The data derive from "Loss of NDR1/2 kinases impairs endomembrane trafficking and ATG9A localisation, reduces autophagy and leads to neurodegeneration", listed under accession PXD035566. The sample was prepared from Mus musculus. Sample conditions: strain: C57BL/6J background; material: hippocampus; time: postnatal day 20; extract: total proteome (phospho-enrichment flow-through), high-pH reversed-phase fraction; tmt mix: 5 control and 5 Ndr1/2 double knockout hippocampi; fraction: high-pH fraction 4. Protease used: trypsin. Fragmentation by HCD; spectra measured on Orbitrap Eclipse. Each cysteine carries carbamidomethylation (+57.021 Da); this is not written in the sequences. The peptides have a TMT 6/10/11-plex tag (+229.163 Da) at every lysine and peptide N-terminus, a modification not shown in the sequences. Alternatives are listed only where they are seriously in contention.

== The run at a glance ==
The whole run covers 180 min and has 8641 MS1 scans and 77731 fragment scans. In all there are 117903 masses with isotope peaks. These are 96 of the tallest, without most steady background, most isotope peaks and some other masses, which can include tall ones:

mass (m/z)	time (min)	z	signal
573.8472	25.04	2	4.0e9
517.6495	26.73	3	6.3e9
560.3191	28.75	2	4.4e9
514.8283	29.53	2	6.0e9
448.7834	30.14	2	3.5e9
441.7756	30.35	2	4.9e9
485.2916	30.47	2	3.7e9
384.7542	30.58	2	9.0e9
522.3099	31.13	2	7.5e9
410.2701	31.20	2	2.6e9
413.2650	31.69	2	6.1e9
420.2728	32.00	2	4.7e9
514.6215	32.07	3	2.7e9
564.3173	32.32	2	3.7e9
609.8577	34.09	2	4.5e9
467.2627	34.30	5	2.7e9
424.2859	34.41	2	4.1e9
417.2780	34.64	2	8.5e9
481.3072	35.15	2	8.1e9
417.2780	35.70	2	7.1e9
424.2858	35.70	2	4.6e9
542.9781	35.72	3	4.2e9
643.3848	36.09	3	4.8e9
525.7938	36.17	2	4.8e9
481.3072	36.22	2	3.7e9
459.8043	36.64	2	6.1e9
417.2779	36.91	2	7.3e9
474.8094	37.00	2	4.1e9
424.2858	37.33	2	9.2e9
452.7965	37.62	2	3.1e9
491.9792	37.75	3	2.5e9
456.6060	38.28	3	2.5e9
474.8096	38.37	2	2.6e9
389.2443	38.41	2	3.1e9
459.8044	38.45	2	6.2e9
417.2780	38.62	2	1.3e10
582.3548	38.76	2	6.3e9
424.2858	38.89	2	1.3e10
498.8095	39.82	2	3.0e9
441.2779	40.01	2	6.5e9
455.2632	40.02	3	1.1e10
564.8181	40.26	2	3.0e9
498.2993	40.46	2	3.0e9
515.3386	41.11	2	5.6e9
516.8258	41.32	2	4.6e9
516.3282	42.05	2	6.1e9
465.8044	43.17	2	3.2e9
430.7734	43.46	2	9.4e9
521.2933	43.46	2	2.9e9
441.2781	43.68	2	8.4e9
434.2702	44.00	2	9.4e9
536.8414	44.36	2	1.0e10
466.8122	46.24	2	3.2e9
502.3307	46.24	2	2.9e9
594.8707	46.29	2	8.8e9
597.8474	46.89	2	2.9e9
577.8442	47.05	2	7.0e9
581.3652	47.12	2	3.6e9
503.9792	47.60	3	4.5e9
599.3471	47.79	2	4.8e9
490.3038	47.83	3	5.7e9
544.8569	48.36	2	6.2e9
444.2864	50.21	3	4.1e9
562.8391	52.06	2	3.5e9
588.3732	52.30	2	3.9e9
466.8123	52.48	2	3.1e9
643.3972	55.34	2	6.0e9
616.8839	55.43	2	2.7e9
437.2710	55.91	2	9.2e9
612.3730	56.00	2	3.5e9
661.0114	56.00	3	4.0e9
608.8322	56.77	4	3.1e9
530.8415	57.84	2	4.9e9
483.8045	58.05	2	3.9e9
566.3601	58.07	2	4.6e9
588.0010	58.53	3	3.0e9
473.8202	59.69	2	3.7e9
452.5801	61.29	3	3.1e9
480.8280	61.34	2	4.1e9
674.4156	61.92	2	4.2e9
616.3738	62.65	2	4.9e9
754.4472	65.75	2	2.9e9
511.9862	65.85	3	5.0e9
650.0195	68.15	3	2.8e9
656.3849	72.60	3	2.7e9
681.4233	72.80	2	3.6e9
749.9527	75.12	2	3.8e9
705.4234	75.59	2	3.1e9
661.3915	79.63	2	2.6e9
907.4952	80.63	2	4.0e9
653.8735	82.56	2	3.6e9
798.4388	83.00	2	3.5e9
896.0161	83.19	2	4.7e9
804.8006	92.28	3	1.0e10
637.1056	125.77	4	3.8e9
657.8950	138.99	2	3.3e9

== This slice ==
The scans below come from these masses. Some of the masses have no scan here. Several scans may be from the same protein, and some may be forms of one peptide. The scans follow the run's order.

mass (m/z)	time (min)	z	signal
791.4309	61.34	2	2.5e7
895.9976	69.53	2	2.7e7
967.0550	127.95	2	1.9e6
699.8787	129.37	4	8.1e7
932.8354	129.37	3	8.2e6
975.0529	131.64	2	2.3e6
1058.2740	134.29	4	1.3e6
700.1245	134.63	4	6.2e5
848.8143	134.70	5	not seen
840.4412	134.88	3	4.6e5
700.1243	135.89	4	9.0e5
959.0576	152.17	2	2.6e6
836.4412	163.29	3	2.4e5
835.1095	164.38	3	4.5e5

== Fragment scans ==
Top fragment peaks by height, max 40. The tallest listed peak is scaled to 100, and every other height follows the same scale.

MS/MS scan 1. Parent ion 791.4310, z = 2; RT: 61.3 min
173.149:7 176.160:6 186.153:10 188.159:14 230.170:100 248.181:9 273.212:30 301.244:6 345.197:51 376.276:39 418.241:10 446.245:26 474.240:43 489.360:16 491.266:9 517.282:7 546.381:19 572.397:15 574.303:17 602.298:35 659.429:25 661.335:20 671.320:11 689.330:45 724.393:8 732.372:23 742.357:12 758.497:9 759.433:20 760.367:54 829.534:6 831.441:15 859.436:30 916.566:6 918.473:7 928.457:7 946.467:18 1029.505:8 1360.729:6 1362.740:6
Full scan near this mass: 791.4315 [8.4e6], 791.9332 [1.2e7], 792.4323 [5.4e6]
Suggested sequence: DEQSAVSM[Oxidation]LK (confidence 0.99)
Ion assignments: 230.170 -> intact tag | 345.197 -> b1 | 376.276 -> y1 | 446.245 -> a2 | 474.240 -> b2 | 489.360 -> y2 | 572.397 -> y3-CH4SO | 574.303 -> a3 | 602.298 -> b3 | 659.429 -> y4-CH4SO | 661.335 -> a4 | 671.320 -> b4-H2O | 689.330 -> b4 | 732.372 -> a5 | 742.357 -> b5-H2O | 758.497 -> y5-CH4SO | 759.433 -> precursor-CH4SO²⁺ | 760.367 -> b5 | 829.534 -> y6-CH4SO | 831.441 -> a6 | 859.436 -> b6 | 916.566 -> y7-CH4SO | 918.473 -> a7 | 928.457 -> b7-H2O | 946.467 -> b7 | 1029.505 -> b8-CH4SO

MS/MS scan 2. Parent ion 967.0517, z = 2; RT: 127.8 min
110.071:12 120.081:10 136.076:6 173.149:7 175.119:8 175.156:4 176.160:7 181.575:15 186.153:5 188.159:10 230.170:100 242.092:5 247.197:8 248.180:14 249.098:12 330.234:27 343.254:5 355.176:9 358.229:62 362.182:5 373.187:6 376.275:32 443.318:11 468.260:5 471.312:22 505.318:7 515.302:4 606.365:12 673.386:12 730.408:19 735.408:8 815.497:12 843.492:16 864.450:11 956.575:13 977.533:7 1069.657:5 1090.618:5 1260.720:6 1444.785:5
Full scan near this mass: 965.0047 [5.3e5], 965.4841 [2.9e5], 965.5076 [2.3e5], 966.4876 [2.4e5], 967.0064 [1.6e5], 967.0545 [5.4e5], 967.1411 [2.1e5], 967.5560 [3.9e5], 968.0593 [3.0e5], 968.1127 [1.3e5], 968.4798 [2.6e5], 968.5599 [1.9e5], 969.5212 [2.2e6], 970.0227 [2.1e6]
Suggested sequence: QLW[Oxidation]GLLIEETEK (confidence 0.90)
Ion assignments: 230.170 -> intact tag | 330.234 -> a1 | 358.229 -> b1 | 373.187 -> internal-LW[Oxidation]G | 376.275 -> y1 | 443.318 -> a2 | 471.312 -> b2 | 505.318 -> y2 | 606.365 -> y3 | 673.386 -> b3 | 730.408 -> b4 | 735.408 -> y4 | 815.497 -> a5 | 843.492 -> b5 | 864.450 -> y5 | 956.575 -> b6 | 977.533 -> y6 | 1069.657 -> b7 | 1090.618 -> y7 | 1260.720 -> y9 | 1444.785 -> y10-H2O

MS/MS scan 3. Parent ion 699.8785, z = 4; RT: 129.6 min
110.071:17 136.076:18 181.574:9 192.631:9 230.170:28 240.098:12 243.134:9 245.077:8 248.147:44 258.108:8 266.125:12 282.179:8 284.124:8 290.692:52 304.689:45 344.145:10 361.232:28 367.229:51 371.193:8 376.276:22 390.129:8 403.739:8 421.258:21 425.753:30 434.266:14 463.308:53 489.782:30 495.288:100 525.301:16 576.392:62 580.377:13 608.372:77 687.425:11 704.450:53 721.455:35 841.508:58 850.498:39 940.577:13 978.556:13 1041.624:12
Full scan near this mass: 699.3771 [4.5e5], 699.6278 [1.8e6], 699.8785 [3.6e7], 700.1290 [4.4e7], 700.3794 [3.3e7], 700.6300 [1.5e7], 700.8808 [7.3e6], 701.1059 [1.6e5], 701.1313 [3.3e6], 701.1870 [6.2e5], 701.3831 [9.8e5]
Suggested sequence: HQILEQAVEDYAETVHQLSK (confidence 0.99)
Ion assignments: 110.071 -> imm H | 136.076 -> imm Y | 230.170 -> intact tag | 240.098 -> internal-EQ-H2O | 243.134 -> internal-LE | 245.077 -> internal-ED | 248.147 -> b2²⁺ | 258.108 -> internal-EQ | 266.125 -> internal-HQ | 304.689 -> b3²⁺ | 344.145 -> internal-VED | 361.232 -> b4²⁺ | 367.229 -> b1 | 371.193 -> internal-LEQ | 376.276 -> y1 | 421.258 -> y5²⁺ | 425.753 -> b5²⁺ | 463.308 -> y2 | 489.782 -> b6²⁺ | 495.288 -> b2 | 525.301 -> b7²⁺ | 576.392 -> y3 | 580.377 -> a3 | 608.372 -> b3 | 687.425 -> y4-NH3 | 704.450 -> y4 | 721.455 -> b4 | 841.508 -> y5 | 850.498 -> b5 | 940.577 -> y6 | 978.556 -> b6 | 1041.624 -> y7

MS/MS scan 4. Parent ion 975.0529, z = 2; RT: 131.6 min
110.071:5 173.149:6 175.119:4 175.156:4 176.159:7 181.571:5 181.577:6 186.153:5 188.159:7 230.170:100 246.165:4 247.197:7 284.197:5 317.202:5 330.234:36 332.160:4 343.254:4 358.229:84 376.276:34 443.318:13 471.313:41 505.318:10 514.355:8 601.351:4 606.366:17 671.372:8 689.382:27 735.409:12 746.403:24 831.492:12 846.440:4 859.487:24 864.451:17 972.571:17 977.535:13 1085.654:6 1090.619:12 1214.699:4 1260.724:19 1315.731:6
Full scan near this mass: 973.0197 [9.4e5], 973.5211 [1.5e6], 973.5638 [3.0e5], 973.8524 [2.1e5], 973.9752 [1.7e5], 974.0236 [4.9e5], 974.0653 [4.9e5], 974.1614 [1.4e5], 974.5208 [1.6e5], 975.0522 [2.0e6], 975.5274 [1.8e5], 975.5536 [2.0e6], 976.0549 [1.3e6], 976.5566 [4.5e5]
Relative to scan 2, this peptide measures about 16.00 Da heavier. Recurring here: that scan's y1, y2, y3, y4, y5, y6, y7 and y9. Shifted by that mass: scan 2's b3 to 689.382, b4 to 746.403, b5 to 859.487, b6 to 972.571, b7 to 1085.654.
Suggested sequence: QLW[Dioxidation]GLLIEETEK (confidence 0.90)
Ion assignments: 230.170 -> intact tag | 284.197 -> internal-GLL | 330.234 -> a1 | 332.160 -> internal-LW[Dioxidation] | 358.229 -> b1 | 376.276 -> y1 | 443.318 -> a2 | 471.313 -> b2 | 505.318 -> y2 | 606.366 -> y3 | 671.372 -> b3-H2O | 689.382 -> b3 | 735.409 -> y4 | 746.403 -> b4 | 831.492 -> a5 | 846.440 -> y5-H2O | 859.487 -> b5 | 864.451 -> y5 | 972.571 -> b6 | 977.535 -> y6 | 1085.654 -> b7 | 1090.619 -> y7 | 1214.699 -> b8 | 1260.724 -> y9

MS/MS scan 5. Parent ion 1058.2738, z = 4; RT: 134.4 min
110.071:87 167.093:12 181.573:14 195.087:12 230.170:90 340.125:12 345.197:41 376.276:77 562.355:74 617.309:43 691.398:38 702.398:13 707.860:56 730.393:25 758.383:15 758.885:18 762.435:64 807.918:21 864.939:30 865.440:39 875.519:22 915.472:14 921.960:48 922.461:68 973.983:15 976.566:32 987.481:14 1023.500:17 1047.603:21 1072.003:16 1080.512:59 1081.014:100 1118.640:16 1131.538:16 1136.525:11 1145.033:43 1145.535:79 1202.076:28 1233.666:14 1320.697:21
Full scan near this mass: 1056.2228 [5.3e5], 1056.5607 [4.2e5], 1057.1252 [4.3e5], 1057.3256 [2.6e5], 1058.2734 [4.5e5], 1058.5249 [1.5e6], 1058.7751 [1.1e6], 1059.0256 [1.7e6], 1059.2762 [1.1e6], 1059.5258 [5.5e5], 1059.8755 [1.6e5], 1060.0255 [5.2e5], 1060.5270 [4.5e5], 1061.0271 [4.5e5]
Suggested sequence: DTGNIGQERVDTVNNMADELINSGHSDAATIAEWK (confidence 0.99)
Ion assignments: 110.071 -> imm H | 167.093 -> internal-GH-CO | 195.087 -> internal-GH | 230.170 -> intact tag | 340.125 -> internal-HSD | 345.197 -> b1 | 376.276 -> y1 | 562.355 -> y2 | 617.309 -> b4 | 691.398 -> y3 | 702.398 -> a5 | 707.860 -> b11²⁺ | 730.393 -> b5 | 758.383 -> b12²⁺ | 758.885 -> b12²⁺ isotope | 762.435 -> y4 | 807.918 -> b13²⁺ | 864.939 -> b14²⁺ | 865.440 -> b14²⁺ isotope | 875.519 -> y5 | 915.472 -> b7 | 921.960 -> b15²⁺ | 922.461 -> b15²⁺ isotope | 976.566 -> y6 | 987.481 -> b16²⁺ | 1047.603 -> y7 | 1072.003 -> b18-NH3²⁺ | 1080.512 -> b18²⁺ | 1081.014 -> b18²⁺ isotope | 1118.640 -> y8 | 1136.525 -> b19-NH3²⁺ | 1145.033 -> b19²⁺ | 1145.535 -> b19²⁺ isotope | 1233.666 -> y9 | 1320.697 -> y10

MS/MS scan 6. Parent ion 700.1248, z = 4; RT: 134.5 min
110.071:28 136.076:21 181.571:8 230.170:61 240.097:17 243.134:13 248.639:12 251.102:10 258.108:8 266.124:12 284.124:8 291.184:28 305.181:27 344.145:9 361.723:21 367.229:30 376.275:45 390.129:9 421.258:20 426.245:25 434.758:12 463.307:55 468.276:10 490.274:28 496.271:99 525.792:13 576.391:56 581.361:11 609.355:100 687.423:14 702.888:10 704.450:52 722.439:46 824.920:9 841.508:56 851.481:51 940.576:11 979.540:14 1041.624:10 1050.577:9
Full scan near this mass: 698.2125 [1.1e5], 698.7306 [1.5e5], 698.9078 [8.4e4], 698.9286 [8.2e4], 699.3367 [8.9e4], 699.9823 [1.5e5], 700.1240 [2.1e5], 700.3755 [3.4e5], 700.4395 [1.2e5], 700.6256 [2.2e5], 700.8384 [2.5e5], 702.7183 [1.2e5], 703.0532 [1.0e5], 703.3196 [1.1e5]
Compared with scan 3, the neutral mass is about 0.99 Da heavier. Recurring here: scan 3's y1, y2, y3, y4, y5, y5²⁺, y6 and y7. Shifted by that mass, divided by the ion's charge: scan 3's b2 to 496.271, b2²⁺ to 248.639, b3 to 609.355, b3²⁺ to 305.181, b4 to 722.439.
Suggested sequence: HQ[Deamidated]ILEQAVEDYAETVHQLSK (confidence 0.99)
Ion assignments: 110.071 -> imm H | 136.076 -> imm Y | 230.170 -> intact tag | 240.097 -> internal-EQ-H2O | 243.134 -> internal-Q[Deamidated]I | 248.639 -> b2²⁺ | 258.108 -> internal-EQ | 266.124 -> internal-HQ | 305.181 -> b3²⁺ | 344.145 -> internal-VED | 361.723 -> b4²⁺ | 367.229 -> b1 | 376.275 -> y1 | 421.258 -> y5²⁺ | 426.245 -> b5²⁺ | 463.307 -> y2 | 468.276 -> a2 | 490.274 -> b6²⁺ | 496.271 -> b2 | 525.792 -> b7²⁺ | 576.391 -> y3 | 581.361 -> a3 | 609.355 -> b3 | 687.423 -> y4-NH3 | 702.888 -> y10²⁺ | 704.450 -> y4 | 722.439 -> b4 | 824.920 -> y12²⁺ | 841.508 -> y5 | 851.481 -> b5 | 940.576 -> y6 | 979.540 -> b6 | 1041.624 -> y7 | 1050.577 -> b7

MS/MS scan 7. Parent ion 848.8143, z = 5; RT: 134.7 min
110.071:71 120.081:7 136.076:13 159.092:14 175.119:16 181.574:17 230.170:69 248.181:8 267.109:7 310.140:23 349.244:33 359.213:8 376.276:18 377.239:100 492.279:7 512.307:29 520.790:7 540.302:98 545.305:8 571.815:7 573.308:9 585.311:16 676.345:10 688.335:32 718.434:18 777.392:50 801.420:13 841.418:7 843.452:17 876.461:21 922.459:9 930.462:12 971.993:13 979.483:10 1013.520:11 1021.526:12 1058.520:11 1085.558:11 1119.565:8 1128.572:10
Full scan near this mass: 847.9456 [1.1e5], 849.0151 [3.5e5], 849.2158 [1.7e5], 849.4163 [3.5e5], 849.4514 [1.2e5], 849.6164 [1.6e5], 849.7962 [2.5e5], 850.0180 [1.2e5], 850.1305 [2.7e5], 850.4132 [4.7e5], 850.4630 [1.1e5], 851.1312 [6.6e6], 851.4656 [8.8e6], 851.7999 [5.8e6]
Suggested sequence: EVDDLEQWIAEREVVAGSHELGQDYEHVTMLQER (confidence 0.90)
Ion assignments: 110.071 -> imm H | 136.076 -> imm Y | 159.092 -> imm W | 175.119 -> y1 | 230.170 -> intact tag | 359.213 -> b1 | 545.305 -> y4 | 573.308 -> b3 | 676.345 -> y5 | 688.335 -> b4 | 777.392 -> y6 | 801.420 -> b5 | 841.418 -> b20³⁺ | 876.461 -> y7 | 930.462 -> b6 | 1013.520 -> y8 | 1058.520 -> b7 | 1119.565 -> b18-H2O²⁺ | 1128.572 -> b18²⁺

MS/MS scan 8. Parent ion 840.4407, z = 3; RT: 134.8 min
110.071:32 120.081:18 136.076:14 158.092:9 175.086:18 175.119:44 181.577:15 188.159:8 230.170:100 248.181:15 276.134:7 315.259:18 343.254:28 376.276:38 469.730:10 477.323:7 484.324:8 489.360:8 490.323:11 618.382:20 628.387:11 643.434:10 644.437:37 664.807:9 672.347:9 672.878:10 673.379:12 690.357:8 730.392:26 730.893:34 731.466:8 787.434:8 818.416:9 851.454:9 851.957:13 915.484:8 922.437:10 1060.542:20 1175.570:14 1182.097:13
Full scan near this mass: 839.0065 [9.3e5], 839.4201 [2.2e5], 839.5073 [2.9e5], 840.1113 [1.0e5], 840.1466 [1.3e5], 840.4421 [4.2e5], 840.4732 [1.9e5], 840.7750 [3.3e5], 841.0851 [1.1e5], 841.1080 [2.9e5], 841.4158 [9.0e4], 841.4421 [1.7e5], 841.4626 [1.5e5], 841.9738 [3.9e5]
Suggested sequence: LFQLNREVDDLEQW[Oxidation]IAER (confidence 0.70); or another sequence or form (confidence 0.30)
Ion assignments: 120.081 -> imm F | 158.092 -> y1-NH3 | 175.119 -> y1 | 230.170 -> intact tag | 315.259 -> a1 | 343.254 -> b1 | 490.323 -> b2 | 618.382 -> b3 | 672.347 -> y5-H2O | 672.878 -> b9²⁺ | 673.379 -> b9²⁺ isotope | 690.357 -> y5 | 730.392 -> b10²⁺ | 730.893 -> b10²⁺ isotope | 731.466 -> b4 | 818.416 -> y6 | 851.454 -> b12²⁺ | 851.957 -> b12²⁺ isotope | 915.484 -> b13²⁺ | 1060.542 -> y8 | 1175.570 -> y9

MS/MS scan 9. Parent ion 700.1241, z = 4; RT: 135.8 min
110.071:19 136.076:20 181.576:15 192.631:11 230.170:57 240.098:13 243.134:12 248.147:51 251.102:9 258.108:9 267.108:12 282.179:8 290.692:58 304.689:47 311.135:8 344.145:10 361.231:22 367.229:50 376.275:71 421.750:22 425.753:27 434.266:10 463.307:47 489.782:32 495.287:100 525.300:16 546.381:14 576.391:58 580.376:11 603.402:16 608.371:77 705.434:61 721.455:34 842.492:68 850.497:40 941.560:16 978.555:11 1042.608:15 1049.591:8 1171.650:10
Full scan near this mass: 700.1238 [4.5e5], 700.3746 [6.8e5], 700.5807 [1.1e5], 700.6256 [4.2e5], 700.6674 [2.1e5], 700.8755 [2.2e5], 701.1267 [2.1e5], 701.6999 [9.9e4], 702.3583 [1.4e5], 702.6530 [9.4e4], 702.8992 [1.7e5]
The same precursor as scan 6. A modification may sit on another residue here, which would move the fragments between the two sites. Shared peaks include scan 6's b1, y1, y2 and y3.
Suggested sequence: HQILEQAVEDYAETVHQ[Deamidated]LSK (confidence 0.99)
Ion assignments: 110.071 -> imm H | 136.076 -> imm Y | 230.170 -> intact tag | 240.098 -> internal-EQ-H2O | 243.134 -> internal-LE | 248.147 -> b2²⁺ | 258.108 -> internal-EQ | 267.108 -> internal-HQ[Deamidated] | 304.689 -> b3²⁺ | 344.145 -> internal-VED | 361.231 -> b4²⁺ | 367.229 -> b1 | 376.275 -> y1 | 421.750 -> y5²⁺ | 425.753 -> b5²⁺ | 463.307 -> y2 | 489.782 -> b6²⁺ | 495.287 -> b2 | 525.300 -> b7²⁺ | 576.391 -> y3 | 580.376 -> a3 | 608.371 -> b3 | 705.434 -> y4 | 721.455 -> b4 | 842.492 -> y5 | 850.497 -> b5 | 941.560 -> y6 | 978.555 -> b6 | 1042.608 -> y7 | 1049.591 -> b7 | 1171.650 -> y8

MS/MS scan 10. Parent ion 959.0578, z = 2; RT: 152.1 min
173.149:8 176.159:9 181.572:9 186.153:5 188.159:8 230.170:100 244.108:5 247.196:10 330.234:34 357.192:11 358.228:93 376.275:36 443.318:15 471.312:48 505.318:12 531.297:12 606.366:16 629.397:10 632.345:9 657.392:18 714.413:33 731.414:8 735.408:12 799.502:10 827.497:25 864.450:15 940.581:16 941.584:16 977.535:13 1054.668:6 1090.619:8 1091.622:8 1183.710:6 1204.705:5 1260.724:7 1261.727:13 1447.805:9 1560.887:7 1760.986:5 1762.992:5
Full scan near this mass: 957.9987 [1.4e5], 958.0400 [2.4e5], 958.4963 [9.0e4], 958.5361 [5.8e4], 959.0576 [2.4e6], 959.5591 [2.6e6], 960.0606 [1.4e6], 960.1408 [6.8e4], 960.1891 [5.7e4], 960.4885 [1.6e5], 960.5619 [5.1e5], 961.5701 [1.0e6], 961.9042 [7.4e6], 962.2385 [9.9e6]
Relative to scan 2, the neutral mass is about 15.99 Da lighter. The peaks in common include scan 2's y1, y2, y3, y4, y5, y6, y7 and y9. Shifted by that mass: scan 2's b3 to 657.392, b4 to 714.413, b5 to 827.497, b6 to 940.581.
Suggested sequence: QLWGLLIEETEK (confidence 0.99)
Ion assignments: 230.170 -> intact tag | 244.108 -> internal-WG | 330.234 -> a1 | 357.192 -> internal-LWG | 358.228 -> b1 | 376.275 -> y1 | 443.318 -> a2 | 471.312 -> b2 | 505.318 -> y2 | 606.366 -> y3 | 629.397 -> a3 | 657.392 -> b3 | 714.413 -> b4 | 735.408 -> y4 | 799.502 -> a5 | 827.497 -> b5 | 864.450 -> y5 | 940.581 -> b6 | 941.584 -> b6 isotope | 977.535 -> y6 | 1090.619 -> y7 | 1091.622 -> y7 isotope | 1260.724 -> y9

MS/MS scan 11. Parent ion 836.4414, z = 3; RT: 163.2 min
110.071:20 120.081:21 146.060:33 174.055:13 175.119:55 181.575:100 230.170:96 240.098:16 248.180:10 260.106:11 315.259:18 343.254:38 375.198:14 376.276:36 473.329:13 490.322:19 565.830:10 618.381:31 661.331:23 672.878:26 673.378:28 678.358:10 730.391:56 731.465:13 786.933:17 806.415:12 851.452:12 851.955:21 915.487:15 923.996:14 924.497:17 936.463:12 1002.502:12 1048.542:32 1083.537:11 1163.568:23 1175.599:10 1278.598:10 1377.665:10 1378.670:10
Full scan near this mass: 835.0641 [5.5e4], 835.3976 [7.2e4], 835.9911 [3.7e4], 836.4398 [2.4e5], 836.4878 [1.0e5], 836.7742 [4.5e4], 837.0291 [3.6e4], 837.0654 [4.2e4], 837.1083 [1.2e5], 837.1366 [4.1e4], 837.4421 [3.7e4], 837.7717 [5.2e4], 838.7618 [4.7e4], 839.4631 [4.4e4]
Suggested sequence: LFQLNREVDDLEQW[Trp->Kynurenin]IAER (confidence 0.85); or another sequence or form (confidence 0.15)
Ion assignments: 120.081 -> imm F | 175.119 -> y1 | 230.170 -> intact tag | 315.259 -> a1 | 343.254 -> b1 | 375.198 -> y3 | 490.322 -> b2 | 565.830 -> b7²⁺ | 618.381 -> b3 | 661.331 -> y5-NH3 | 672.878 -> b9²⁺ | 673.378 -> b9²⁺ isotope | 678.358 -> y5 | 730.391 -> b10²⁺ | 731.465 -> b4 | 786.933 -> b11²⁺ | 806.415 -> y6 | 851.452 -> b12²⁺ | 851.955 -> b12²⁺ isotope | 915.487 -> b13²⁺ | 936.463 -> y15-H2O²⁺ | 1048.542 -> y8 | 1163.568 -> y9 | 1278.598 -> y10 | 1377.665 -> y11 | 1378.670 -> y11 isotope

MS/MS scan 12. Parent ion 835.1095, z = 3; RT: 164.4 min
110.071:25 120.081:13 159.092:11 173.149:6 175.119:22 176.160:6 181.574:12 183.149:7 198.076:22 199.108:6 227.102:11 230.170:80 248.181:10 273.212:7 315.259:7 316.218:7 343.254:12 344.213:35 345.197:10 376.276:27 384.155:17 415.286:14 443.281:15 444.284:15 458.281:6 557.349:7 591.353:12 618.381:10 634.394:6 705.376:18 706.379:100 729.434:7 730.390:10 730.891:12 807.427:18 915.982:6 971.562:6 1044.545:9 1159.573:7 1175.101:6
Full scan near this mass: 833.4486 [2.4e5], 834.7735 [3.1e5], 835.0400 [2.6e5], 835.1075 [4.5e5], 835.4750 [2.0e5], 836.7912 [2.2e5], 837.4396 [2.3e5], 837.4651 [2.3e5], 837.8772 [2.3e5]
Against scan 11, this peptide measures about 4.00 Da lighter. Shared peaks include scan 11's b1, b3, b10²⁺ and y1. Moved by the same mass: that scan's y8 to 1044.545, y9 to 1159.573.
Suggested sequence: LFQLNREVDDLEQWIAER (confidence 0.90)
Ion assignments: 120.081 -> imm F | 159.092 -> imm W | 175.119 -> y1 | 230.170 -> intact tag | 315.259 -> a1 | 343.254 -> b1 | 618.381 -> b3 | 730.390 -> b10²⁺ | 730.891 -> b10²⁺ isotope | 1044.545 -> y8 | 1159.573 -> y9

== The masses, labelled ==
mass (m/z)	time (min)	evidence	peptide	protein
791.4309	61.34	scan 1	DEQSAVSM[Oxidation]LK	Sptbn1
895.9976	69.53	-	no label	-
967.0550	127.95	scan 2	QLW[Oxidation]GLLIEETEK	Sptbn1
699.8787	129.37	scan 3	HQILEQAVEDYAETVHQLSK	Sptbn1
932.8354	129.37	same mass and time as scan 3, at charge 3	HQILEQAVEDYAETVHQLSK	Sptbn1
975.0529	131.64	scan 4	QLW[Dioxidation]GLLIEETEK	Sptbn1
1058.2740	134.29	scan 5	DTGNIGQERVDTVNNMADELINSGHSDAATIAEWK	Sptbn1
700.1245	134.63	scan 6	HQ[Deamidated]ILEQAVEDYAETVHQLSK	Sptbn1
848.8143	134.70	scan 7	EVDDLEQWIAEREVVAGSHELGQDYEHVTMLQER	Sptbn1
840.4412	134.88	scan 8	LFQLNREVDDLEQW[Oxidation]IAER (uncertain)	Sptbn1, if the peptide is right
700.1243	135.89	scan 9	HQILEQAVEDYAETVHQ[Deamidated]LSK	Sptbn1
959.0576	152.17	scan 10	QLWGLLIEETEK	Sptbn1
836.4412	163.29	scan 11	LFQLNREVDDLEQW[Trp->Kynurenin]IAER	Sptbn1
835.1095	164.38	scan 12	LFQLNREVDDLEQWIAER	Sptbn1

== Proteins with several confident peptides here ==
- Scans 1, 2, 3, 4, 5, 6, 7, 9, 10, 11 and 12: 6 peptides of Spectrin beta chain, non-erythrocytic 1 (Sptbn1, Q62261). These scans cover residues 1572-1583, 1623-1632, 1634-1653, 1700-1739 and 1746-1780 of its 2363 residues. Scan 8 may belong here too.